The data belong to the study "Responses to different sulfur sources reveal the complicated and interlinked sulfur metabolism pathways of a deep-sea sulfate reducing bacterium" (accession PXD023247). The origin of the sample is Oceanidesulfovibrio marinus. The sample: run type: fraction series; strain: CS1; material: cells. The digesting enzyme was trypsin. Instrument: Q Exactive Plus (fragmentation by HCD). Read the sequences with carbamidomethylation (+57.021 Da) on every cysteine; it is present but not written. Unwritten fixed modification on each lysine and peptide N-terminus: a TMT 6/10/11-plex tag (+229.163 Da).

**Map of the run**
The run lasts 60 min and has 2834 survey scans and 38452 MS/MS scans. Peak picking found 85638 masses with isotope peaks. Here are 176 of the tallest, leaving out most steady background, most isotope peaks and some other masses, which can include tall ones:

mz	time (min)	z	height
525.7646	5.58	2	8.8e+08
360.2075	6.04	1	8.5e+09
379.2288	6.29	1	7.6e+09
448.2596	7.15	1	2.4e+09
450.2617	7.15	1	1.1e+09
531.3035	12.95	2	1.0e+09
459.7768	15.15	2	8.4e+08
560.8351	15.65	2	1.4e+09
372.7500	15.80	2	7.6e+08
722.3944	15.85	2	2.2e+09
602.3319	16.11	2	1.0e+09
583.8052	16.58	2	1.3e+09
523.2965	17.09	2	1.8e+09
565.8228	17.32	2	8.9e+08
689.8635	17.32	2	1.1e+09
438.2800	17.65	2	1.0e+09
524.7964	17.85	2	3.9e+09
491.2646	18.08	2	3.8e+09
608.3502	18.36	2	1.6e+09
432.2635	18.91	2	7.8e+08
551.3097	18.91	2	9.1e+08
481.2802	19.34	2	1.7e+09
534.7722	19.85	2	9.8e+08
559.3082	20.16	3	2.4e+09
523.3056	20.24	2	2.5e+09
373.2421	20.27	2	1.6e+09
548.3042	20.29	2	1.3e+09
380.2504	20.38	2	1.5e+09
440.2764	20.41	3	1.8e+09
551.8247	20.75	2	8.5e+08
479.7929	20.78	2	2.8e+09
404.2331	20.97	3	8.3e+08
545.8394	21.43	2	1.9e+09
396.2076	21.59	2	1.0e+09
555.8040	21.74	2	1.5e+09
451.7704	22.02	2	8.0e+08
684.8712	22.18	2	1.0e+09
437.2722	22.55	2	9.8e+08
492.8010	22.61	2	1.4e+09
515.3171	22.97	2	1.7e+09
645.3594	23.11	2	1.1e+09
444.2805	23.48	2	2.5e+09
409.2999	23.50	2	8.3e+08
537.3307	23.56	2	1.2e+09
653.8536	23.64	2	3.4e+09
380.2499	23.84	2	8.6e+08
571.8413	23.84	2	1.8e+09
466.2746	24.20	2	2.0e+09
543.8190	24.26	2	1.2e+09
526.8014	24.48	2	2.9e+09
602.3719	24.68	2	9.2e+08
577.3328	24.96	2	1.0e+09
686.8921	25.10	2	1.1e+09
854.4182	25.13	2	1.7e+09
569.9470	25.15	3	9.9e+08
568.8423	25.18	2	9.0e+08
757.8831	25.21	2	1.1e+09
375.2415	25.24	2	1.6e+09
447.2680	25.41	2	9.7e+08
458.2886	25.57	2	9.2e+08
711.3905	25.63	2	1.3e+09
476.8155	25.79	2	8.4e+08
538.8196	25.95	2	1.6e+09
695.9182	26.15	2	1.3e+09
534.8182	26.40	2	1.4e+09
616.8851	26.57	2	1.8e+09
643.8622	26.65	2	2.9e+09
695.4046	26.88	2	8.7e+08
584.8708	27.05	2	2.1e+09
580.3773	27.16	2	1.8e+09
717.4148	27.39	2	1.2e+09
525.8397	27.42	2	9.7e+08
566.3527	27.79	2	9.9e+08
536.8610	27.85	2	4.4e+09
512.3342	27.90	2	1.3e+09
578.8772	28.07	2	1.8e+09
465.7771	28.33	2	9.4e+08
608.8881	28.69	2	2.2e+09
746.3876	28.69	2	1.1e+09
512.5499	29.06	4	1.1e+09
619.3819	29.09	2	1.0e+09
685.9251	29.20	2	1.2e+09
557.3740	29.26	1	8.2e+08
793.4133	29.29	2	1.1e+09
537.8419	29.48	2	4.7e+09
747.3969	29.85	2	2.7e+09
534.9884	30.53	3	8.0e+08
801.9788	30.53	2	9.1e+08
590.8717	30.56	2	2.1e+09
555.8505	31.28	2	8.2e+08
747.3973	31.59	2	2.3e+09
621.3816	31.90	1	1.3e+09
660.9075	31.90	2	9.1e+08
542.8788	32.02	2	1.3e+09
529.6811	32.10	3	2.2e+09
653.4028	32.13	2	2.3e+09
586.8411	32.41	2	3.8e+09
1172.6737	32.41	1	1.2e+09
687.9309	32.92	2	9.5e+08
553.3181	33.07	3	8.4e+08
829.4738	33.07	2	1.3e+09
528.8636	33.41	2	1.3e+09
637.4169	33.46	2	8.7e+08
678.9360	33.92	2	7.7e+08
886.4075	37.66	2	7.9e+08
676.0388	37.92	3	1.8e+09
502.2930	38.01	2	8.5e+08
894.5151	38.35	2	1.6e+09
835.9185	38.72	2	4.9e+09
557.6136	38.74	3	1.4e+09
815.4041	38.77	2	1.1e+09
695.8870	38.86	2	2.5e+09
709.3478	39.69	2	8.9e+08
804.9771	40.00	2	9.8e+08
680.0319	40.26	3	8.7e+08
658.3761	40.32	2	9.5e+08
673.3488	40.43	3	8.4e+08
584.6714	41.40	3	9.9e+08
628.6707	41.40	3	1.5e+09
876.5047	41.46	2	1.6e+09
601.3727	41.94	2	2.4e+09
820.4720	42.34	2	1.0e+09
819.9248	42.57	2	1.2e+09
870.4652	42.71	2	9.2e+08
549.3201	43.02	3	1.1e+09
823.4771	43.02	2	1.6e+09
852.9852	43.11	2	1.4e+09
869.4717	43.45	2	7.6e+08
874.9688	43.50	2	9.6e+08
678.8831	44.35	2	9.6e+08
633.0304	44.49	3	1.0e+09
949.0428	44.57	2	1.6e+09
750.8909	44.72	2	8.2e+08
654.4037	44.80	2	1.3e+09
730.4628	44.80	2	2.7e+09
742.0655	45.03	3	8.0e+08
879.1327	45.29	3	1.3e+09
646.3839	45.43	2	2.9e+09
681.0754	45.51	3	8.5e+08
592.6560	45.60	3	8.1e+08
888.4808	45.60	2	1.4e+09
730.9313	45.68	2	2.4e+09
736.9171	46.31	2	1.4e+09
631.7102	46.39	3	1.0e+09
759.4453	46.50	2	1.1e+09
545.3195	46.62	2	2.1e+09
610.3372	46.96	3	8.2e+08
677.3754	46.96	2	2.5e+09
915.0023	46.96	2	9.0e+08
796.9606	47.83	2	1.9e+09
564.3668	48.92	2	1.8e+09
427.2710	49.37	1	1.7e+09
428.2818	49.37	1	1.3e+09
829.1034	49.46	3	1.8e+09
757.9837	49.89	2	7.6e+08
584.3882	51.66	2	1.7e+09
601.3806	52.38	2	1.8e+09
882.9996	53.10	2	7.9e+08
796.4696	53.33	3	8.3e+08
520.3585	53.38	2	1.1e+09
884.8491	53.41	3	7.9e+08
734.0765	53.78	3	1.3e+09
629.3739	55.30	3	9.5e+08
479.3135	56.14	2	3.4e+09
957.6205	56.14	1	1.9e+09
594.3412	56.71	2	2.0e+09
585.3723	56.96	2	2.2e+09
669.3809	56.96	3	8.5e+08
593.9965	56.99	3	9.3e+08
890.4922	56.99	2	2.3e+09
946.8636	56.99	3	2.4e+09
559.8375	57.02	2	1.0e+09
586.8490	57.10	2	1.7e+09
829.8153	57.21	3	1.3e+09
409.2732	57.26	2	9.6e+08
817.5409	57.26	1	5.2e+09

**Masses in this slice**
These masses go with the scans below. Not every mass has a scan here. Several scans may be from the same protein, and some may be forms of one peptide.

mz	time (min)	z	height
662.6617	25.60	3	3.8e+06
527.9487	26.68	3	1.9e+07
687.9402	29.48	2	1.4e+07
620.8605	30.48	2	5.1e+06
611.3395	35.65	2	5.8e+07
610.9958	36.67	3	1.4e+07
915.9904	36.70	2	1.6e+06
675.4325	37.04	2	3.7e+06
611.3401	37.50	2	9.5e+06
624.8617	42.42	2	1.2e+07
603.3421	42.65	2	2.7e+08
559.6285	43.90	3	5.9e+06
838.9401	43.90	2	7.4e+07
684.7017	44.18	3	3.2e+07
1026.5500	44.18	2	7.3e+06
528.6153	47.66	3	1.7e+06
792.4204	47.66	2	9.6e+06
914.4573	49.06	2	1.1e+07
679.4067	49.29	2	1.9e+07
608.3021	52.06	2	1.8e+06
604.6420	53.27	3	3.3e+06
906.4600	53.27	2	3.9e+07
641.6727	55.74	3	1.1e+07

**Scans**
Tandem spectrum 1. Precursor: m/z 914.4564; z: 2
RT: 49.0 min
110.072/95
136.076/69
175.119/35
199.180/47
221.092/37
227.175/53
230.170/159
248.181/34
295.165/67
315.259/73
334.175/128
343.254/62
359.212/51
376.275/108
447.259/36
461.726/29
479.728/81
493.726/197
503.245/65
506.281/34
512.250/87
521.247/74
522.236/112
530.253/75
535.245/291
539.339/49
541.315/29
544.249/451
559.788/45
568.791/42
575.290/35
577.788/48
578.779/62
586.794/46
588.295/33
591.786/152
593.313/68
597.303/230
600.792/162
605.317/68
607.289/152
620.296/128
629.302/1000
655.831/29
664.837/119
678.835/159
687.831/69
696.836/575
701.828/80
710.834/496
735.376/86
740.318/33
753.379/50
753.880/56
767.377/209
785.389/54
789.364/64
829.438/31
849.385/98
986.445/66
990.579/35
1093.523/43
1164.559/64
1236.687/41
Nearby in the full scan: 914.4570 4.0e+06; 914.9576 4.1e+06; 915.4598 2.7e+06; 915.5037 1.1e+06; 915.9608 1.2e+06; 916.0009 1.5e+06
Peak identities:
| m/z | ion |
|---|---|
| 295.165 | y2 |
| 343.254 | b1 |
| 605.317 | b3 |
| 849.385 | b5 |
| 986.445 | b6 |
| 493.726 | b6++ |
| 544.249 | b7++ |
| 600.792 | b8++ |
| 629.302 | b9++ |
| 710.834 | b10++ |
| 767.377 | b11++ |
| 541.315 | b3-CH4SO |
| 785.389 | b5-CH4SO |
| 535.245 | b7-H2O++ |
| 591.786 | b8-H2O++ |
| 620.296 | b9-H2O++ |
| 701.828 | b10-H2O++ |
| 315.259 | a1 |
| 199.180 | LL-CO internal |
| 221.092 | GY internal |
| 227.175 | LL internal |
| 334.175 | LGY internal |
| 447.259 | LGYL internal |
| 110.072 | immonium H |
| 136.076 | immonium Y |
| 230.170 | whole tag |
Best match: IM[Oxidation]DEDHTLGYLLY (confidence 99%)
Protein: Cyclic nucleotide-binding domain-containing protein (E8L03_01095, A0ABX6NDD5)

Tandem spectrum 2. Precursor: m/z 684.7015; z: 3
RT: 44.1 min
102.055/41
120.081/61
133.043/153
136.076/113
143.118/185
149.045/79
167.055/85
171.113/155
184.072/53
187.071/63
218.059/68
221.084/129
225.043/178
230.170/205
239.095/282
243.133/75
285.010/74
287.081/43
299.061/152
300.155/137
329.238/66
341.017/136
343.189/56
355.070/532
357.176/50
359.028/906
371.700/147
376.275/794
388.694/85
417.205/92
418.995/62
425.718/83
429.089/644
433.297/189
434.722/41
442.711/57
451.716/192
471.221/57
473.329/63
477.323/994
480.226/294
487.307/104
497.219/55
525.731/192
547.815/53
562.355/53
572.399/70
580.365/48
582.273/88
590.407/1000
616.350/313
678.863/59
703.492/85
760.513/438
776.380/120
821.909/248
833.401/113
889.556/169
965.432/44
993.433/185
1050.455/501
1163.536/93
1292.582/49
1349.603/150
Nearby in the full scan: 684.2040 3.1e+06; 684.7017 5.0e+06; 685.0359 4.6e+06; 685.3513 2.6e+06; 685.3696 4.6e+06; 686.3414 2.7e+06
Peak identities:
| m/z | ion |
|---|---|
| 376.275 | y1 |
| 477.323 | y2 |
| 590.407 | y3 |
| 703.492 | y4 |
| 760.513 | y5 |
| 889.556 | y6 |
| 329.238 | b1 |
| 487.307 | b3 |
| 616.350 | b4 |
| 776.380 | b5 |
| 833.401 | b6 |
| 993.433 | b7 |
| 1050.455 | b8 |
| 1163.536 | b9 |
| 1292.582 | b10 |
| 1349.603 | b11 |
| 572.399 | y3-H2O |
| 965.432 | a7 |
| 143.118 | GL-CO internal |
| 171.113 | GL internal |
| 187.071 | EG internal |
| 218.059 | CG internal |
| 243.133 | LE internal |
| 300.155 | GLE internal |
| 357.176 | GLEG internal |
| 102.055 | immonium E |
| 133.043 | immonium C(cam) |
| 230.170 | whole tag |
Best match: VSAECGCGLEGILTK (confidence 99%)
Protein: Glycogen synthase (glgA, A0ABX6NBJ3)

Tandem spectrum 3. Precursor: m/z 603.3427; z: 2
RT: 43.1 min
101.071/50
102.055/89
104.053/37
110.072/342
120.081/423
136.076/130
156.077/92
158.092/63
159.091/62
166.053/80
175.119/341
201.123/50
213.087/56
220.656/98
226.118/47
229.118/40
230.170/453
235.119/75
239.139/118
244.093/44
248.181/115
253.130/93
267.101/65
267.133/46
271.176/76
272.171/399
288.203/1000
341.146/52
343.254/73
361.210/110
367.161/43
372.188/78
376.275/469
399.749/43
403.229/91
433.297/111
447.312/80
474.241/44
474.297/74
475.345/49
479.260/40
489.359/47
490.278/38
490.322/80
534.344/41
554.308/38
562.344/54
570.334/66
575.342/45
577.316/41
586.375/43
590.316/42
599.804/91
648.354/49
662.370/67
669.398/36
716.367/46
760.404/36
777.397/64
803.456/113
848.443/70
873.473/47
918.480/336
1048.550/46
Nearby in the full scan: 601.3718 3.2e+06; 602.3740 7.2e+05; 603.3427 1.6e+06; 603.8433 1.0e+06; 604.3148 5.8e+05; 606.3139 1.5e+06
Peak identities:
| m/z | ion |
|---|---|
| 175.119 | y1 |
| 288.203 | y2 |
| 403.229 | y3 |
| 361.210 | b1 |
| 474.297 | b2 |
| 575.342 | b3 |
| 803.456 | b5 |
| 918.480 | b6 |
| 158.092 | y1-NH3 |
| 271.176 | y2-NH3 |
| 104.053 | immonium M |
| 230.170 | whole tag |
Best match: MITLDDLR (confidence 99%)
Protein: Cyclic nucleotide-binding domain-containing protein (E8L03_01095, A0ABX6NDD5)

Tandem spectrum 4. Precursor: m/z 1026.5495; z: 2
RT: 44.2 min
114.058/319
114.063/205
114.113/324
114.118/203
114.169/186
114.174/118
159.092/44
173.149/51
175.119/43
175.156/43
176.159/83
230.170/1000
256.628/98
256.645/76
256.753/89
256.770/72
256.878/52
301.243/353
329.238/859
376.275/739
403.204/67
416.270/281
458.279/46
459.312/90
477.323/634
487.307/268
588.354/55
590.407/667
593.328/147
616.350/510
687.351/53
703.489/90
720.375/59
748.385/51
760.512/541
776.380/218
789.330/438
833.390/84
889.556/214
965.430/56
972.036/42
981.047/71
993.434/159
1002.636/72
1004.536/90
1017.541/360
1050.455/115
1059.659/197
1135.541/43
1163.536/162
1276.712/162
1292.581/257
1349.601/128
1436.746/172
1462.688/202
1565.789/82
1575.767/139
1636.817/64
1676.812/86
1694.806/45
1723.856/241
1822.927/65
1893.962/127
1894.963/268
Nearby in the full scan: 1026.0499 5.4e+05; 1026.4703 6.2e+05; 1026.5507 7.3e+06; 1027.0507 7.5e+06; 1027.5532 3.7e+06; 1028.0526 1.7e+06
Same neutral mass as scan 2, in a different charge state and at about the same time. Shared peaks include scan 2's b10, b11, y1, y2, y3, y4, y5 and y6.
Peak identities:
| m/z | ion |
|---|---|
| 376.275 | y1 |
| 477.323 | y2 |
| 590.407 | y3 |
| 703.489 | y4 |
| 760.512 | y5 |
| 889.556 | y6 |
| 1002.636 | y7 |
| 1059.659 | y8 |
| 1276.712 | y10 |
| 1436.746 | y11 |
| 1565.789 | y12 |
| 1636.817 | y13 |
| 1723.856 | y14 |
| 329.238 | b1 |
| 416.270 | b2 |
| 487.307 | b3 |
| 616.350 | b4 |
| 776.380 | b5 |
| 993.434 | b7 |
| 1050.455 | b8 |
| 1163.536 | b9 |
| 1292.581 | b10 |
| 1349.601 | b11 |
| 1462.688 | b12 |
| 1575.767 | b13 |
| 1676.812 | b14 |
| 301.243 | a1 |
| 459.312 | a3 |
| 588.354 | a4 |
| 748.385 | a5 |
| 1135.541 | a9 |
| 1017.541 | parent-H2O++ |
| 230.170 | whole tag |
Best match: VSAECGCGLEGILTK (confidence 99%)
Protein: Glycogen synthase (glgA, A0ABX6NBJ3)

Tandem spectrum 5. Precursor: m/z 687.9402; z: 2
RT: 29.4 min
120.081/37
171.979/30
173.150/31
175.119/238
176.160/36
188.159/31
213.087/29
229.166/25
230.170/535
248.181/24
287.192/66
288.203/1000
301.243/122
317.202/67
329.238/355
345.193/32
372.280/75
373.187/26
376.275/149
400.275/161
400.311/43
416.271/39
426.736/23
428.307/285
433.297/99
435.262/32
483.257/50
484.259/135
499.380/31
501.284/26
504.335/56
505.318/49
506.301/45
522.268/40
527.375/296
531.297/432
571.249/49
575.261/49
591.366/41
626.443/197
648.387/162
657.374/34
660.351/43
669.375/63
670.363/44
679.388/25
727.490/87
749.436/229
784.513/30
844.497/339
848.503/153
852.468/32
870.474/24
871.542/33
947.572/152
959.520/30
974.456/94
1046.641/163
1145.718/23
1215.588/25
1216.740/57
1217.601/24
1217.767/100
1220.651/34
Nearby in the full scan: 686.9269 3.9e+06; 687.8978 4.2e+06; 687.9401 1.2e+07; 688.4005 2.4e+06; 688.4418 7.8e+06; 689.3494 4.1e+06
Peak identities:
| m/z | ion |
|---|---|
| 376.275 | y1 |
| 433.297 | y2 |
| 504.335 | y3 |
| 591.366 | y4 |
| 648.387 | y5 |
| 749.436 | y6 |
| 848.503 | y7 |
| 947.572 | y8 |
| 1046.641 | y9 |
| 329.238 | b1 |
| 428.307 | b2 |
| 527.375 | b3 |
| 626.443 | b4 |
| 727.490 | b5 |
| 784.513 | b6 |
| 871.542 | b7 |
| 416.271 | y2-NH3 |
| 301.243 | a1 |
| 400.311 | a2 |
| 499.380 | a3 |
| 230.170 | whole tag |
Best match: VVVVTGSAGK (confidence 99%)
Protein: UDP-N-acetylmuramoyl-tripeptide--D-alanyl-D-alanine ligase (murF, A0ABX6NGI0)

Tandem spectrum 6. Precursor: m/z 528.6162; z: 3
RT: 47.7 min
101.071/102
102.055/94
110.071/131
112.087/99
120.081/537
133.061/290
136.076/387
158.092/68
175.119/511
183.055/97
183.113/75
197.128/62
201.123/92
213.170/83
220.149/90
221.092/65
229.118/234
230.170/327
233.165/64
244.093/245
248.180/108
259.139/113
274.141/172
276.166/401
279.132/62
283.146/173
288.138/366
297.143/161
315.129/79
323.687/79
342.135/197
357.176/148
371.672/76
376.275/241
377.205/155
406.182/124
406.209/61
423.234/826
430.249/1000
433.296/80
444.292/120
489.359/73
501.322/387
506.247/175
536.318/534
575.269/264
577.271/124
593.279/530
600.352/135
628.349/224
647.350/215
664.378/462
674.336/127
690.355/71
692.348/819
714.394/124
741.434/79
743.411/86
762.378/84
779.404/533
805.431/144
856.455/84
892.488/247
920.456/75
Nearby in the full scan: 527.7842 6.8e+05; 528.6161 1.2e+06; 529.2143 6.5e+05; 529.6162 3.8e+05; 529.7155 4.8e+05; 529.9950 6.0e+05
Peak identities:
| m/z | ion |
|---|---|
| 175.119 | y1 |
| 276.166 | y2 |
| 423.234 | y3 |
| 536.318 | y4 |
| 664.378 | y5 |
| 779.404 | y6 |
| 892.488 | y7 |
| 377.205 | b1 |
| 506.247 | b2 |
| 593.279 | b3 |
| 692.348 | b4 |
| 805.431 | b5 |
| 920.456 | b6 |
| 158.092 | y1-NH3 |
| 259.139 | y2-NH3 |
| 406.209 | y3-NH3 |
| 647.350 | y5-NH3 |
| 323.687 | y5-H2O++ |
| 762.378 | y6-NH3 |
| 575.269 | b3-H2O |
| 628.349 | b4-CH4SO |
| 674.336 | b4-H2O |
| 741.434 | b5-CH4SO |
| 856.455 | b6-CH4SO |
| 201.123 | LD-CO internal |
| 229.118 | LD internal |
| 244.093 | DQ internal |
| 357.176 | LDQ internal |
| 101.071 | immonium Q |
| 102.055 | immonium E |
| 112.087 | immonium R-NH3 |
| 120.081 | immonium F |
| 230.170 | whole tag |
Best match: M[Oxidation]ESVLDQLFTR (confidence 99%)
Protein: Cyclic nucleotide-binding domain-containing protein (E8L03_01095, A0ABX6NDD5)

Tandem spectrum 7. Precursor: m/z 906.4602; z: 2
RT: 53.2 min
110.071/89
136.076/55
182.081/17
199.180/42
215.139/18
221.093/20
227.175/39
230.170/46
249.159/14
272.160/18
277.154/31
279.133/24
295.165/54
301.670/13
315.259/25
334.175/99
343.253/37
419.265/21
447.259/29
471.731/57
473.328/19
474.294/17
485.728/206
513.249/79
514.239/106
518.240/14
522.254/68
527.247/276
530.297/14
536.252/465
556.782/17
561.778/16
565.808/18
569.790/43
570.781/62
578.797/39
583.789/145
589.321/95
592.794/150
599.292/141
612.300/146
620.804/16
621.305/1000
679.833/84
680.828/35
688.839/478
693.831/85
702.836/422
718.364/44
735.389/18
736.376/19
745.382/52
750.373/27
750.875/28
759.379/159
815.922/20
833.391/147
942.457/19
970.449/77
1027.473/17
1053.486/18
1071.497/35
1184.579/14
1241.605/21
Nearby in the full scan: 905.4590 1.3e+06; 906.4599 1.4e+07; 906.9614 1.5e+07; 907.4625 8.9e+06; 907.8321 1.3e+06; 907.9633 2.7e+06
Compared with scan 1, this peptide measures about 15.99 Da lighter. Shared peaks include scan 1's b1 and y2. Moved by the same mass, divided by the ion's charge: scan 1's b3 to 589.321, b5 to 833.391, b6 to 970.449, b6++ to 485.728, b7++ to 536.252.
Peak identities:
| m/z | ion |
|---|---|
| 182.081 | y1 |
| 295.165 | y2 |
| 612.300 | y10++ |
| 343.253 | b1 |
| 474.294 | b2 |
| 589.321 | b3 |
| 718.364 | b4 |
| 833.391 | b5 |
| 970.449 | b6 |
| 485.728 | b6++ |
| 1071.497 | b7 |
| 536.252 | b7++ |
| 1184.579 | b8 |
| 592.794 | b8++ |
| 1241.605 | b9 |
| 621.305 | b9++ |
| 702.836 | b10++ |
| 759.379 | b11++ |
| 815.922 | b12++ |
| 277.154 | y2-H2O |
| 1053.486 | b7-H2O |
| 527.247 | b7-H2O++ |
| 583.789 | b8-H2O++ |
| 693.831 | b10-H2O++ |
| 750.373 | b11-H2O++ |
| 315.259 | a1 |
| 942.457 | a6 |
| 199.180 | LL-CO internal |
| 215.139 | TL internal |
| 221.093 | GY internal |
| 227.175 | LL internal |
| 272.160 | TLG internal |
| 334.175 | LGY internal |
| 447.259 | LGYL internal |
| 110.071 | immonium H |
| 136.076 | immonium Y |
| 230.170 | whole tag |
| 750.875 | b11-H2O++ iso1 |
Best match: IMDEDHTLGYLLY (confidence 99%)
Protein: Cyclic nucleotide-binding domain-containing protein (E8L03_01095, A0ABX6NDD5)

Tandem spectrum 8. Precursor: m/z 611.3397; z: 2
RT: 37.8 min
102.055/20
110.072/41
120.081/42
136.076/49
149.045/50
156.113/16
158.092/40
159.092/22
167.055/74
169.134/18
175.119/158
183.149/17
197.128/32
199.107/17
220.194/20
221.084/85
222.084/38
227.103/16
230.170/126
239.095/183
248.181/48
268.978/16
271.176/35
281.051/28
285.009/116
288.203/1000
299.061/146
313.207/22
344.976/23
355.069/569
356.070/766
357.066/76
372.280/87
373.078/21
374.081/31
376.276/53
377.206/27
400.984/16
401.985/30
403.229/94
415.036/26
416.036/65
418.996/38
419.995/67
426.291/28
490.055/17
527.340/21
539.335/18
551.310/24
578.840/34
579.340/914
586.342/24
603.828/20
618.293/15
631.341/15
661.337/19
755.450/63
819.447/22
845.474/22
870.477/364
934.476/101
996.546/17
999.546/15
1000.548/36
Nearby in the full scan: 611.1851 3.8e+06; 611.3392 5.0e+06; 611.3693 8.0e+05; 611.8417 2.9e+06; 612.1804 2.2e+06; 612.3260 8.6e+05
Relative to scan 3, this peptide measures about 15.99 Da heavier. The peaks in common include that scan's y1, y2 and y3. Shifted by that mass: scan 3's b1 to 377.206, b5 to 819.447, b6 to 934.476.
Peak identities:
| m/z | ion |
|---|---|
| 175.119 | y1 |
| 288.203 | y2 |
| 403.229 | y3 |
| 631.341 | y5 |
| 845.474 | y7 |
| 377.206 | b1 |
| 819.447 | b5 |
| 934.476 | b6 |
| 158.092 | y1-NH3 |
| 271.176 | y2-NH3 |
| 426.291 | b2-CH4SO |
| 527.340 | b3-CH4SO |
| 755.450 | b5-CH4SO |
| 870.477 | b6-CH4SO |
| 579.340 | parent-CH4SO++ |
| 230.170 | whole tag |
Best match: M[Oxidation]ITLDDLR (confidence 99%)
Protein: Cyclic nucleotide-binding domain-containing protein (E8L03_01095, A0ABX6NDD5)

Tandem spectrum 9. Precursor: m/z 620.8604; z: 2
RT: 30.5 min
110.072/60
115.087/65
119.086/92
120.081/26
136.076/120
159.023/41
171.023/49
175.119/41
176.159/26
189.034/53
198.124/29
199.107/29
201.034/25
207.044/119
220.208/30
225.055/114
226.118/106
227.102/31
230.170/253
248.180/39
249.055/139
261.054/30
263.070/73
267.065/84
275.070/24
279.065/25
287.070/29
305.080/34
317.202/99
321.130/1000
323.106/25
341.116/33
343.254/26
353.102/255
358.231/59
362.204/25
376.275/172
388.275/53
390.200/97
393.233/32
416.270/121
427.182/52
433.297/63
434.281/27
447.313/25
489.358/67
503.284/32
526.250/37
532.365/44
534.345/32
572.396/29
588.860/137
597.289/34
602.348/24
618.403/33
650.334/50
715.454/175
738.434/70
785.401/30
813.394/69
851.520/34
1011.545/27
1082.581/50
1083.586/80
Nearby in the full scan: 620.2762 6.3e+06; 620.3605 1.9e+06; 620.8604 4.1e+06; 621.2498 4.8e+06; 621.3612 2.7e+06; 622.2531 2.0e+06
Peak identities:
| m/z | ion |
|---|---|
| 376.275 | y1 |
| 447.313 | y2 |
| 534.345 | y3 |
| 738.434 | y5 |
| 851.520 | y6 |
| 390.200 | b1 |
| 503.284 | b2 |
| 362.204 | a1 |
| 120.081 | immonium F |
| 230.170 | whole tag |
Best match: CIGFSAK (confidence 90%)
Protein: UDP-N-acetylmuramoyl-tripeptide--D-alanyl-D-alanine ligase (murF, A0ABX6NGI0)

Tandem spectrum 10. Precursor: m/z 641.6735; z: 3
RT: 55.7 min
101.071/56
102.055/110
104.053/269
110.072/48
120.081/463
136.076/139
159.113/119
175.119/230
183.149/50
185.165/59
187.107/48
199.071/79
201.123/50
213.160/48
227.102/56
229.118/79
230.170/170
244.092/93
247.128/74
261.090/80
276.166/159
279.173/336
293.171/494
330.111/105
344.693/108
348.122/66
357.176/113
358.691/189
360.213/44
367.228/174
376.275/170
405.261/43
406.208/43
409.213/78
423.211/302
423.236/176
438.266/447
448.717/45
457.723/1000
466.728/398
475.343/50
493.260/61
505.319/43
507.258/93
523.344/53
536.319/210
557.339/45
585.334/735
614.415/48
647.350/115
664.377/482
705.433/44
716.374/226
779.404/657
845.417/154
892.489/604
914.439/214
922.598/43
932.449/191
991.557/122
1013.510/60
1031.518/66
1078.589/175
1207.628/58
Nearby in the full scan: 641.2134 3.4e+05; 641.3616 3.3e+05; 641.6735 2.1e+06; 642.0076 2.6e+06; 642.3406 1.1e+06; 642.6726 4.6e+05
Against scan 6, this peptide measures about 339.17 Da heavier. The peaks in common include that scan's y1, y2, y3, y4, y5, y6 and y7. Shifted by that mass: scan 6's b1 to 716.374 (b4 here), b2 to 845.417 (b5 here), b3 to 932.449 (b6 here), b4 to 1031.518 (b7 here).
Peak identities:
| m/z | ion |
|---|---|
| 175.119 | y1 |
| 276.166 | y2 |
| 423.236 | y3 |
| 536.319 | y4 |
| 664.377 | y5 |
| 779.404 | y6 |
| 892.489 | y7 |
| 991.557 | y8 |
| 1078.589 | y9 |
| 1207.628 | y10 |
| 367.228 | b1 |
| 438.266 | b2 |
| 585.334 | b3 |
| 293.171 | b3++ |
| 716.374 | b4 |
| 358.691 | b4++ |
| 845.417 | b5 |
| 423.211 | b5++ |
| 932.449 | b6 |
| 466.728 | b6++ |
| 1031.518 | b7 |
| 406.208 | y3-NH3 |
| 647.350 | y5-NH3 |
| 914.439 | b6-H2O |
| 457.723 | b6-H2O++ |
| 1013.510 | b7-H2O |
| 507.258 | b7-H2O++ |
| 557.339 | a3 |
| 159.113 | SV-CO internal |
| 185.165 | VL-CO internal |
| 187.107 | SV internal |
| 201.123 | LD-CO internal |
| 213.160 | VL internal |
| 229.118 | LD internal |
| 244.092 | DQ internal |
| 261.090 | ME internal |
| 330.111 | MES-H2O internal |
| 348.122 | MES internal |
| 357.176 | LDQ internal |
| 101.071 | immonium Q |
| 102.055 | immonium E |
| 104.053 | immonium M |
| 110.072 | immonium H |
| 120.081 | immonium F |
| 230.170 | whole tag |
Best match: HAFMESVLDQLFTR (confidence 99%)
Protein: Cyclic nucleotide-binding domain-containing protein (E8L03_01095, A0ABX6NDD5)

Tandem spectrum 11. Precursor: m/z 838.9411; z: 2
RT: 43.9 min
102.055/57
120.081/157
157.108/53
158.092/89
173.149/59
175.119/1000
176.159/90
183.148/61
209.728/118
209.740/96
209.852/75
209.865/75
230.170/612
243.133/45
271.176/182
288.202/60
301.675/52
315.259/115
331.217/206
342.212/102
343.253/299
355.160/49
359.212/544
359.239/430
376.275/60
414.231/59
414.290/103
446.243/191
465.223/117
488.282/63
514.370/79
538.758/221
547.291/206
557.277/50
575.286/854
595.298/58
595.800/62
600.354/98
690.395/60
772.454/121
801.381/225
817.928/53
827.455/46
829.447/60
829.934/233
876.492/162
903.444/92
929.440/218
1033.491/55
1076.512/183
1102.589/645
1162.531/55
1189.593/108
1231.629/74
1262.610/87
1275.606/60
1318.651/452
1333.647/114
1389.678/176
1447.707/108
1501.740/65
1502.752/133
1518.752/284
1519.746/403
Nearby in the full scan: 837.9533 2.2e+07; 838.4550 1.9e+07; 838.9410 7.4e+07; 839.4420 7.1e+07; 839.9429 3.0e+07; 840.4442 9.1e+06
Peak identities:
| m/z | ion |
|---|---|
| 175.119 | y1 |
| 288.202 | y2 |
| 359.239 | y3 |
| 488.282 | y4 |
| 876.492 | y7 |
| 1102.589 | y9 |
| 1231.629 | y10 |
| 359.212 | b1 |
| 446.243 | b2 |
| 575.286 | b3 |
| 801.381 | b5 |
| 929.440 | b6 |
| 1076.512 | b7 |
| 1189.593 | b8 |
| 1389.678 | b10 |
| 1502.752 | b11 |
| 157.108 | y1-H2O |
| 158.092 | y1-NH3 |
| 271.176 | y2-NH3 |
| 342.212 | y3-NH3 |
| 557.277 | b3-H2O |
| 331.217 | a1 |
| 547.291 | a3 |
| 829.934 | parent-H2O++ |
| 243.133 | LE internal |
| 355.160 | PEQ internal |
| 102.055 | immonium E |
| 120.081 | immonium F |
| 230.170 | whole tag |
Best match: ESEPEQFLEAIR (confidence 99%)
Protein: Glycogen synthase (glgA, A0ABX6NBJ3)

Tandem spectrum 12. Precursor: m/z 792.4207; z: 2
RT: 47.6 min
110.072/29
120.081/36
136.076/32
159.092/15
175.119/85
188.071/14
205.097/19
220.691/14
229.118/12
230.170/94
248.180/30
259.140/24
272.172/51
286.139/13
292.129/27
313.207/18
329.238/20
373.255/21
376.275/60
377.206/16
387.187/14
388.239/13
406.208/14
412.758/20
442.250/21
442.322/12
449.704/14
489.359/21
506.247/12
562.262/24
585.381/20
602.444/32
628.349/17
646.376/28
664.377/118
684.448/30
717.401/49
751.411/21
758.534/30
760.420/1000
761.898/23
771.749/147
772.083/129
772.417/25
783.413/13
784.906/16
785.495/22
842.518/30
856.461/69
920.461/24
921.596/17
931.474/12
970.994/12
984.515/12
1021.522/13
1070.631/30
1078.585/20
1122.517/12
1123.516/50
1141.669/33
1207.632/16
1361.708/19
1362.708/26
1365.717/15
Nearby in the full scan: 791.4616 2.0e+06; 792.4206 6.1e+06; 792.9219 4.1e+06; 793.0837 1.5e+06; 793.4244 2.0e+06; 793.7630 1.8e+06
The same neutral mass as scan 6, in a different charge state and at about the same time. Recurring here: scan 6's b1, b2, b6, y1 and y5.
Peak identities:
| m/z | ion |
|---|---|
| 175.119 | y1 |
| 664.377 | y5 |
| 1078.585 | y9 |
| 1207.632 | y10 |
| 377.206 | b1 |
| 506.247 | b2 |
| 920.461 | b6 |
| 259.140 | y2-NH3 |
| 406.208 | y3-NH3 |
| 442.250 | b2-CH4SO |
| 628.349 | b4-CH4SO |
| 856.461 | b6-CH4SO |
| 984.515 | b7-CH4SO |
| 760.420 | parent-CH4SO++ |
| 783.413 | parent-H2O++ |
| 120.081 | immonium F |
| 230.170 | whole tag |
Best match: M[Oxidation]ESVLDQLFTR (confidence 50%)
Protein: Cyclic nucleotide-binding domain-containing protein (E8L03_01095, A0ABX6NDD5), if the peptide is right

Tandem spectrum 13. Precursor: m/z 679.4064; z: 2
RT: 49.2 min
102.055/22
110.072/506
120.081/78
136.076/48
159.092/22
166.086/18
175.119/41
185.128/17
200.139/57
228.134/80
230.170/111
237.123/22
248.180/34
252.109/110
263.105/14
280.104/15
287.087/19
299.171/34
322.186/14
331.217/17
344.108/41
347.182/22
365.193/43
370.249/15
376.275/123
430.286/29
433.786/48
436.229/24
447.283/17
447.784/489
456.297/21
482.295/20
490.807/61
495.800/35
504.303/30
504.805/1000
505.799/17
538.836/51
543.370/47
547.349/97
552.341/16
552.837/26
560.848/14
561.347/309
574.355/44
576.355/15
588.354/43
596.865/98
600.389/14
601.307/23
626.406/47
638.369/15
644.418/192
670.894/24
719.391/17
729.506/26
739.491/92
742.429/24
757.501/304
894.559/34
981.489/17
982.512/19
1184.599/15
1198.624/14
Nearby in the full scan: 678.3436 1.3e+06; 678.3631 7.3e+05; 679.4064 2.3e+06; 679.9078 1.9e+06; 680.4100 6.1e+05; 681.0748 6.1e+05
Peak identities:
| m/z | ion |
|---|---|
| 166.086 | y1 |
| 237.123 | y2 |
| 601.307 | y5 |
| 331.217 | b1 |
| 430.286 | b2 |
| 543.370 | b3 |
| 644.418 | b4 |
| 757.501 | b5 |
| 894.559 | b6 |
| 447.784 | b6++ |
| 504.805 | b7++ |
| 561.347 | b8++ |
| 596.865 | b9++ |
| 626.406 | b4-H2O |
| 739.491 | b5-H2O |
| 495.800 | b7-H2O++ |
| 552.341 | b8-H2O++ |
| 552.837 | b8-NH3++ |
| 588.354 | b9-NH3++ |
| 729.506 | a5 |
| 670.894 | parent-NH3++ |
| 185.128 | LA internal |
| 200.139 | NL-CO internal |
| 228.134 | NL internal |
| 252.109 | HN internal |
| 299.171 | NLA internal |
| 365.193 | IHN internal |
| 436.229 | HNLA internal |
| 110.072 | immonium H |
| 120.081 | immonium F |
| 230.170 | whole tag |
Best match: TVLTIHNLAF (confidence 99%)
Protein: Glycogen synthase (glgA, A0ABX6NBJ3)

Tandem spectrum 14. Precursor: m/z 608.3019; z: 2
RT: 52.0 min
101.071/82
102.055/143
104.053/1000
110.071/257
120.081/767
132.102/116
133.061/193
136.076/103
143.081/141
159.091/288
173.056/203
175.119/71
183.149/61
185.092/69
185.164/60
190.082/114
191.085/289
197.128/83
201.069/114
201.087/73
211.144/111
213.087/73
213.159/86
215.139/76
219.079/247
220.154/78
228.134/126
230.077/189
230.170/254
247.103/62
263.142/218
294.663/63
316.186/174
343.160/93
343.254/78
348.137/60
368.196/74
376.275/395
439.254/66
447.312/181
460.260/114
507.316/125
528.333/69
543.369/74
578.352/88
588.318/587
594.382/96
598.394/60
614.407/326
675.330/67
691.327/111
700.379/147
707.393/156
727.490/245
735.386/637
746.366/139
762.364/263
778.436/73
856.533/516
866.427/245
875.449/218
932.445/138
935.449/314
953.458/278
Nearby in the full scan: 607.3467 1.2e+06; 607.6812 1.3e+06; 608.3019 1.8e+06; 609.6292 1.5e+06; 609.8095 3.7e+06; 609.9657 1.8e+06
Peak identities:
| m/z | ion |
|---|---|
| 132.102 | y1 |
| 263.142 | y2 |
| 460.260 | b2 |
| 588.318 | b3 |
| 735.386 | b4 |
| 866.427 | b5 |
| 953.458 | b6 |
| 935.449 | b6-H2O |
| 707.393 | a4 |
| 101.071 | immonium Q |
| 102.055 | immonium E |
| 104.053 | immonium M |
| 120.081 | immonium F |
| 230.170 | whole tag |
Best match: TEQFMSML (confidence 99%)
Protein: Cyclic nucleotide-binding domain-containing protein (E8L03_01095, A0ABX6NDD5)

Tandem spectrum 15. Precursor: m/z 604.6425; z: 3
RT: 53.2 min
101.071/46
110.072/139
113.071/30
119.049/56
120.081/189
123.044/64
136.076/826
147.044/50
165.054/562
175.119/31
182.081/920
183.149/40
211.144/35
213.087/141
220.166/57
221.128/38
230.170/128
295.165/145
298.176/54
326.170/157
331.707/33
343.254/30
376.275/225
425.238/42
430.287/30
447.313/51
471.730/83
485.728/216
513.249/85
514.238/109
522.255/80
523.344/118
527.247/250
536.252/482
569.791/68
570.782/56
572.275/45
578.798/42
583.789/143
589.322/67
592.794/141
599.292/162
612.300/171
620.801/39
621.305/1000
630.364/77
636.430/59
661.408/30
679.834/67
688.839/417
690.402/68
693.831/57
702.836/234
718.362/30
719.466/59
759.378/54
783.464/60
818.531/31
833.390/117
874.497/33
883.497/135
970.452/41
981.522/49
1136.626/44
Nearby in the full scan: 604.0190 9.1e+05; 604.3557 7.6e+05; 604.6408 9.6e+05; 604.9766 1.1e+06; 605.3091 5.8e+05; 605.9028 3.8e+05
The same neutral mass as scan 7, at another charge and at about the same time. The peaks in common include scan 7's b7++, b8++, b9++, b10++, b11++, y1, y2 and y10++.
Peak identities:
| m/z | ion |
|---|---|
| 182.081 | y1 |
| 295.165 | y2 |
| 612.300 | y10++ |
| 343.254 | b1 |
| 589.322 | b3 |
| 718.362 | b4 |
| 833.390 | b5 |
| 970.452 | b6 |
| 485.728 | b6++ |
| 536.252 | b7++ |
| 592.794 | b8++ |
| 621.305 | b9++ |
| 702.836 | b10++ |
| 759.378 | b11++ |
| 527.247 | b7-H2O++ |
| 583.789 | b8-H2O++ |
| 693.831 | b10-H2O++ |
| 110.072 | immonium H |
| 136.076 | immonium Y |
| 230.170 | whole tag |
Best match: IMDEDHTLGYLLY (confidence 99%)
Protein: Cyclic nucleotide-binding domain-containing protein (E8L03_01095, A0ABX6NDD5)

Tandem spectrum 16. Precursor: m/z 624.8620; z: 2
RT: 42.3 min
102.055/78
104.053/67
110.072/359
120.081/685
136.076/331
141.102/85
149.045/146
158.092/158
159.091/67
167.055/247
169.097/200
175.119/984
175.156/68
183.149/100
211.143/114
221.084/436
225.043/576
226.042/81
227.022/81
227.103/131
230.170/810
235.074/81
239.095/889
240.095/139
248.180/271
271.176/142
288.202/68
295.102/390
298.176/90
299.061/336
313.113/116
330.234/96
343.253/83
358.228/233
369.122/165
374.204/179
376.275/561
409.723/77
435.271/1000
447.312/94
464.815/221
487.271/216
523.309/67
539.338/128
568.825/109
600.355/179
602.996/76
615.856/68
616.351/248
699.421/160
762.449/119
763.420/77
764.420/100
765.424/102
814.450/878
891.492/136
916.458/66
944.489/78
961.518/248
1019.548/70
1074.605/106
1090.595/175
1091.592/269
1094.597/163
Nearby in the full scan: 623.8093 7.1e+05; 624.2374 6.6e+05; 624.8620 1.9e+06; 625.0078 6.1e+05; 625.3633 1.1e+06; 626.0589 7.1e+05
Peak identities:
| m/z | ion |
|---|---|
| 175.119 | y1 |
| 288.202 | y2 |
| 435.271 | y3 |
| 762.449 | y6 |
| 891.492 | y7 |
| 358.228 | b1 |
| 487.271 | b2 |
| 600.355 | b3 |
| 699.421 | b4 |
| 814.450 | b5 |
| 961.518 | b6 |
| 1074.605 | b7 |
| 158.092 | y1-NH3 |
| 271.176 | y2-NH3 |
| 944.489 | b6-NH3 |
| 330.234 | a1 |
| 615.856 | parent-H2O++ |
| 616.351 | parent-NH3++ |
| 102.055 | immonium E |
| 120.081 | immonium F |
| 230.170 | whole tag |
Best match: QELVDFIR (confidence 99%)
Protein: DUF3574 domain-containing protein (E8L03_19990, A0ABX6NKC9)

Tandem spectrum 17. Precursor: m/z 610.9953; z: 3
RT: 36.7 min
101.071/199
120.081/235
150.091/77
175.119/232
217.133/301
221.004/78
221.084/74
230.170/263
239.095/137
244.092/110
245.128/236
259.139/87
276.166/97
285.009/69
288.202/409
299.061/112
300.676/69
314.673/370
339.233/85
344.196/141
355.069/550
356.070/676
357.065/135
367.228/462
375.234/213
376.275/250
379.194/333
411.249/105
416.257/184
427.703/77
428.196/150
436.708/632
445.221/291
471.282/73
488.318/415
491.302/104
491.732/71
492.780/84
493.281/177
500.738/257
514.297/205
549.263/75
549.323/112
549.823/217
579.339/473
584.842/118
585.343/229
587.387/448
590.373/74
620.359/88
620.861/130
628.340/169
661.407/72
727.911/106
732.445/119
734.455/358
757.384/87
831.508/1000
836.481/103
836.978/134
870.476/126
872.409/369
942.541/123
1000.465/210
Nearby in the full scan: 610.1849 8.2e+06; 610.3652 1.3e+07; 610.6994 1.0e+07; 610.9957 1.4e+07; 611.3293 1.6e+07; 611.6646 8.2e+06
Peak identities:
| m/z | ion |
|---|---|
| 175.119 | y1 |
| 276.166 | y2 |
| 375.234 | y3 |
| 488.318 | y4 |
| 587.387 | y5 |
| 734.455 | y6 |
| 831.508 | y7 |
| 416.257 | y7++ |
| 367.228 | b1 |
| 514.297 | b2 |
| 628.340 | b3 |
| 314.673 | b3++ |
| 757.384 | b4 |
| 379.194 | b4++ |
| 872.409 | b5 |
| 436.708 | b5++ |
| 1000.465 | b6 |
| 500.738 | b6++ |
| 549.263 | b7++ |
| 259.139 | y2-NH3 |
| 942.541 | y8-NH3 |
| 471.282 | y8-H2O++ |
| 427.703 | b5-H2O++ |
| 428.196 | b5-NH3++ |
| 491.732 | b6-H2O++ |
| 339.233 | a1 |
| 217.133 | PF-CO internal |
| 244.092 | NE internal |
| 245.128 | PF internal |
| 344.196 | PFV internal |
| 101.071 | immonium Q |
| 120.081 | immonium F |
| 230.170 | whole tag |
Best match: HFNEDQPFVLVTR (confidence 99%)
Protein: DUF3574 domain-containing protein (E8L03_19990, A0ABX6NKC9)

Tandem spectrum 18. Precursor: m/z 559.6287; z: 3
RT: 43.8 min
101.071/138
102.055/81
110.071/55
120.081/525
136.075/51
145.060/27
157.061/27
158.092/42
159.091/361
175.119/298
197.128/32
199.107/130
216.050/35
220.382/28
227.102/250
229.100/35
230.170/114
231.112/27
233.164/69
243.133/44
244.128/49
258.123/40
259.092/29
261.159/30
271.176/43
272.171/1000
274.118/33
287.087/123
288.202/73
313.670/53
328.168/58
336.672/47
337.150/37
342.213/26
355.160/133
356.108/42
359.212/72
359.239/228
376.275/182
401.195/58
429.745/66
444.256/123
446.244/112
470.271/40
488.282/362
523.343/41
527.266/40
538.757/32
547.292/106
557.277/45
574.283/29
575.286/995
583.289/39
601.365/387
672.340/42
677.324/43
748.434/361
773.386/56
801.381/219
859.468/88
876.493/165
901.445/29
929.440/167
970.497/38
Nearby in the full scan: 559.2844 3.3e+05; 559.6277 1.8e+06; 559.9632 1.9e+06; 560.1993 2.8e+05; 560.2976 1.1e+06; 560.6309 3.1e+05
The same neutral mass as scan 11, in a different charge state and at about the same time. Shared peaks include that scan's b3, b5, b6, y1, y2, y3, y4 and y7.
Peak identities:
| m/z | ion |
|---|---|
| 175.119 | y1 |
| 288.202 | y2 |
| 359.239 | y3 |
| 488.282 | y4 |
| 601.365 | y5 |
| 748.434 | y6 |
| 876.493 | y7 |
| 359.212 | b1 |
| 446.244 | b2 |
| 575.286 | b3 |
| 672.340 | b4 |
| 801.381 | b5 |
| 929.440 | b6 |
| 158.092 | y1-NH3 |
| 271.176 | y2-NH3 |
| 342.213 | y3-NH3 |
| 470.271 | y4-H2O |
| 859.468 | y7-NH3 |
| 429.745 | y7-H2O++ |
| 557.277 | b3-H2O |
| 547.292 | a3 |
| 773.386 | a5 |
| 901.445 | a6 |
| 199.107 | EP-CO internal |
| 227.102 | EP internal |
| 233.164 | FL-CO internal |
| 243.133 | LE internal |
| 261.159 | FL internal |
| 337.150 | PEQ-H2O internal |
| 355.160 | PEQ internal |
| 101.071 | immonium Q |
| 102.055 | immonium E |
| 120.081 | immonium F |
| 230.170 | whole tag |
Best match: ESEPEQFLEAIR (confidence 99%)
Protein: Glycogen synthase (glgA, A0ABX6NBJ3)

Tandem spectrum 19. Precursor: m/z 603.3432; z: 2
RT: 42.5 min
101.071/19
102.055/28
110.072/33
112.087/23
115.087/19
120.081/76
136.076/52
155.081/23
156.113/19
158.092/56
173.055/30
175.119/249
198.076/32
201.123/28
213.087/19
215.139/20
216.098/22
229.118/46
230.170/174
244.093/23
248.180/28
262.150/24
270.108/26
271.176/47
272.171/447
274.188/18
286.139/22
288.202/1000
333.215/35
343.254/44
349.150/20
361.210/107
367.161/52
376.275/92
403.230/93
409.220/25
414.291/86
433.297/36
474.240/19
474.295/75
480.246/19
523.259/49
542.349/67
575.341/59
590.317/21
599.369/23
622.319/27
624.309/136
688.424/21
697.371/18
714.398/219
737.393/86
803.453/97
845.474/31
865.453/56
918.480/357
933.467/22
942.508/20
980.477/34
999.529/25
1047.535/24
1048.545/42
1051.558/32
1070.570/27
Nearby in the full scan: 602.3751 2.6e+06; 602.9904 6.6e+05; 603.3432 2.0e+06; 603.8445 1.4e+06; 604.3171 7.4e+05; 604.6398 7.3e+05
The same precursor as scan 3. The peaks in common include scan 3's b1, b2, b3, b5, b6, y1, y2 and y3.
Peak identities:
| m/z | ion |
|---|---|
| 175.119 | y1 |
| 288.202 | y2 |
| 403.230 | y3 |
| 845.474 | y7 |
| 361.210 | b1 |
| 474.295 | b2 |
| 575.341 | b3 |
| 688.424 | b4 |
| 803.453 | b5 |
| 918.480 | b6 |
| 158.092 | y1-NH3 |
| 271.176 | y2-NH3 |
| 333.215 | a1 |
| 201.123 | LD-CO internal |
| 215.139 | IT internal |
| 229.118 | LD internal |
| 112.087 | immonium R-NH3 |
| 230.170 | whole tag |
Best match: MITLDDLR (confidence 99%)
Protein: Cyclic nucleotide-binding domain-containing protein (E8L03_01095, A0ABX6NDD5)
Likely interfering peptide: LAQGDLDGALTNFSR [z=3] - y2 262.150, y3 409.220, b2 414.291, y4 523.259, b3 542.349, b4 599.369, y5 624.309, b5 714.398, y6 737.393, y8 865.453, b7 942.508, y9 980.477, b8 999.529, b9 1070.570

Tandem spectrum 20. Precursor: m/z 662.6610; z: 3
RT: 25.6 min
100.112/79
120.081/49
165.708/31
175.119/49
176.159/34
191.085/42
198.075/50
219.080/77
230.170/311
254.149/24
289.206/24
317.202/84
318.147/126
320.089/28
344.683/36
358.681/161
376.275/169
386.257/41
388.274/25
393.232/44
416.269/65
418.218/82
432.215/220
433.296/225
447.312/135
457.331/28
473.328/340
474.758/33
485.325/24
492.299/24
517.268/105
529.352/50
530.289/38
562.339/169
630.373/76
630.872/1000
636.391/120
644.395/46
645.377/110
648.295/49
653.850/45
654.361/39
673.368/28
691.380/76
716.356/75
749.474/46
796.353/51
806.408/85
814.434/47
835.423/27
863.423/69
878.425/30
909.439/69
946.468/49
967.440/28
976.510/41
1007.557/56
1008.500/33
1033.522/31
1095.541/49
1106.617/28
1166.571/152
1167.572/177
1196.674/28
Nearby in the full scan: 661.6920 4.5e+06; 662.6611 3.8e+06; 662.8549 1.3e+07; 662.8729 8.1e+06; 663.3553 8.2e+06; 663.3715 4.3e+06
Peak identities:
| m/z | ion |
|---|---|
| 376.275 | y1 |
| 433.296 | y2 |
| 562.339 | y3 |
| 691.380 | y4 |
| 806.408 | y5 |
| 393.232 | b1 |
| 530.289 | b2 |
| 716.356 | b4 |
| 358.681 | b4++ |
| 863.423 | b5 |
| 432.215 | b5++ |
| 976.510 | b6 |
| 1033.522 | b7 |
| 517.268 | b7++ |
| 648.295 | b9++ |
| 416.269 | y2-NH3 |
| 673.368 | y4-H2O |
| 946.468 | y7-CH4SO |
| 835.423 | a5 |
| 318.147 | LGM[Oxidation] internal |
| 320.089 | GM[Oxidation]D internal |
| 120.081 | immonium F |
| 230.170 | whole tag |
Best match: YHGEFLGM[Oxidation]DEEGK (confidence 99%)
Protein: UDP-N-acetylmuramoyl-tripeptide--D-alanyl-D-alanine ligase (murF, A0ABX6NGI0)

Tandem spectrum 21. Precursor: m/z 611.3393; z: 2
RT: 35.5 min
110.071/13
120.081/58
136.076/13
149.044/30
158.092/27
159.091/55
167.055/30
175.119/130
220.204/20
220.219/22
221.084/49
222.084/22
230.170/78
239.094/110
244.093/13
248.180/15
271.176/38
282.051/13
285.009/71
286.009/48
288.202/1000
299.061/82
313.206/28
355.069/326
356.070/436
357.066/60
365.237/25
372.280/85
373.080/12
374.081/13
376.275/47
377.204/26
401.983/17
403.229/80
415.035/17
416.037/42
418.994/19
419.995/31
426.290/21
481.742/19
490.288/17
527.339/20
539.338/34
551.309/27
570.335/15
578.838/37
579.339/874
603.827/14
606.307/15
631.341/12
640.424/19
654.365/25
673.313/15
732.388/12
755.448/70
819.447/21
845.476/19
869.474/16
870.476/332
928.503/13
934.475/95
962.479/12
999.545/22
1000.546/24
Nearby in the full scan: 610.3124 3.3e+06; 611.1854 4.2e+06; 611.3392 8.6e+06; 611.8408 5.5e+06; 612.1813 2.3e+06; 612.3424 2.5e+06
Same precursor as scan 8, but 2 min earlier. Shared peaks include scan 8's b1, b5, b6, y1, y2, y3, y5 and y7.
Peak identities:
| m/z | ion |
|---|---|
| 175.119 | y1 |
| 288.202 | y2 |
| 403.229 | y3 |
| 631.341 | y5 |
| 732.388 | y6 |
| 845.476 | y7 |
| 377.204 | b1 |
| 490.288 | b2 |
| 819.447 | b5 |
| 934.475 | b6 |
| 158.092 | y1-NH3 |
| 271.176 | y2-NH3 |
| 426.290 | b2-CH4SO |
| 527.339 | b3-CH4SO |
| 640.424 | b4-CH4SO |
| 755.448 | b5-CH4SO |
| 870.476 | b6-CH4SO |
| 579.339 | parent-CH4SO++ |
| 230.170 | whole tag |
Best match: M[Oxidation]ITLDDLR (confidence 99%)
Protein: Cyclic nucleotide-binding domain-containing protein (E8L03_01095, A0ABX6NDD5)

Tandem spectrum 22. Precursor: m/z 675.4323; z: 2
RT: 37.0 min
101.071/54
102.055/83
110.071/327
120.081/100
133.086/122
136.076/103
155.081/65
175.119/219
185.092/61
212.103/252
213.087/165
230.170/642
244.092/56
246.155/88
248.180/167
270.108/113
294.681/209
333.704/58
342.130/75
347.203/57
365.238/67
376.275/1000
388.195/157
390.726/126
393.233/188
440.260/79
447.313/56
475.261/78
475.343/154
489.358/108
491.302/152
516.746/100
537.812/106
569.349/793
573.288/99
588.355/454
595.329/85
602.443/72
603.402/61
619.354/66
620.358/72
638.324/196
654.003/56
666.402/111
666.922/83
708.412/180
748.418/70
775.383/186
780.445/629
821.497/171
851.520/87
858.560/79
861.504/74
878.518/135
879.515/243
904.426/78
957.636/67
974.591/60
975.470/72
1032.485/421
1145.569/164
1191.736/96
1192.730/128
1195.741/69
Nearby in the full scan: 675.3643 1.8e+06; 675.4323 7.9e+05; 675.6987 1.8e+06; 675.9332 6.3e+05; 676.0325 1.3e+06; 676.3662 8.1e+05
Peak identities:
| m/z | ion |
|---|---|
| 376.275 | y1 |
| 489.358 | y2 |
| 602.443 | y3 |
| 858.560 | y5 |
| 957.636 | y6 |
| 393.233 | b1 |
| 620.358 | b3 |
| 748.418 | b4 |
| 861.504 | b5 |
| 974.591 | b6 |
| 365.238 | a1 |
| 666.922 | parent-NH3++ |
| 101.071 | immonium Q |
| 136.076 | immonium Y |
| 230.170 | whole tag |
Best match: YVQQLIK (confidence 99%)
Protein: Bacterial sugar transferase domain-containing protein (E8L03_01790, A0ABX6NDR4)

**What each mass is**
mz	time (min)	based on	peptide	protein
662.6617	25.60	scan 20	YHGEFLGM[Oxidation]DEEGK	murF
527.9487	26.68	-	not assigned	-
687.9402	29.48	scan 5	VVVVTGSAGK	murF
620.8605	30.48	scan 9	CIGFSAK	murF
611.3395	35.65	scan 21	M[Oxidation]ITLDDLR	Cyclic nucleotide-binding domain-containing protein (A0ABX6NDD5)
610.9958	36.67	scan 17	HFNEDQPFVLVTR	DUF3574 domain-containing protein (A0ABX6NKC9)
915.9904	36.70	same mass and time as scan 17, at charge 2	HFNEDQPFVLVTR	DUF3574 domain-containing protein (A0ABX6NKC9)
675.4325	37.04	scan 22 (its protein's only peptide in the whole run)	YVQQLIK	Bacterial sugar transferase domain-containing protein (A0ABX6NDR4) (rests on one peptide)
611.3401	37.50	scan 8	M[Oxidation]ITLDDLR	Cyclic nucleotide-binding domain-containing protein (A0ABX6NDD5)
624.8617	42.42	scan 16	QELVDFIR	DUF3574 domain-containing protein (A0ABX6NKC9)
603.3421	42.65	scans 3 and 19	MITLDDLR	Cyclic nucleotide-binding domain-containing protein (A0ABX6NDD5)
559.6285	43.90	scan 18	ESEPEQFLEAIR	glgA
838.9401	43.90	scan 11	ESEPEQFLEAIR	glgA
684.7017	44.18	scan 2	VSAECGCGLEGILTK	glgA
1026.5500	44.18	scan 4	VSAECGCGLEGILTK	glgA
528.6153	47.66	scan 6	M[Oxidation]ESVLDQLFTR	Cyclic nucleotide-binding domain-containing protein (A0ABX6NDD5)
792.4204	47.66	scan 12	M[Oxidation]ESVLDQLFTR (uncertain)	Cyclic nucleotide-binding domain-containing protein (A0ABX6NDD5), if the peptide is right
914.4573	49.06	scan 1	IM[Oxidation]DEDHTLGYLLY	Cyclic nucleotide-binding domain-containing protein (A0ABX6NDD5)
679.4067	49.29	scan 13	TVLTIHNLAF	glgA
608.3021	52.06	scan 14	TEQFMSML	Cyclic nucleotide-binding domain-containing protein (A0ABX6NDD5)
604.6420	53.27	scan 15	IMDEDHTLGYLLY	Cyclic nucleotide-binding domain-containing protein (A0ABX6NDD5)
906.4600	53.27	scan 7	IMDEDHTLGYLLY	Cyclic nucleotide-binding domain-containing protein (A0ABX6NDD5)
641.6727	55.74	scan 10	HAFMESVLDQLFTR	Cyclic nucleotide-binding domain-containing protein (A0ABX6NDD5)

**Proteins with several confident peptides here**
- Scans 1, 3, 6, 7, 8, 10, 14, 15, 19 and 21: 5 peptides of Cyclic nucleotide-binding domain-containing protein (E8L03_01095, A0ABX6NDD5). These scans cover residues 1-8 and 113-147 of its 157 residues. Scan 12 may belong here too.
- Scans 2, 4, 11, 13 and 18: 3 peptides of Glycogen synthase (glgA, A0ABX6NBJ3). These scans cover residues 167-176, 232-246 and 431-442 of its 486 residues.
- Scans 5, 9 and 20: 3 peptides of UDP-N-acetylmuramoyl-tripeptide--D-alanyl-D-alanine ligase (murF, A0ABX6NGI0). These scans cover residues 110-119, 243-249 and 265-277 of its 478 residues.
- Scans 16 and 17: 2 peptides of DUF3574 domain-containing protein (E8L03_19990, A0ABX6NKC9). These scans cover residues 122-129 and 131-143 of its 149 residues.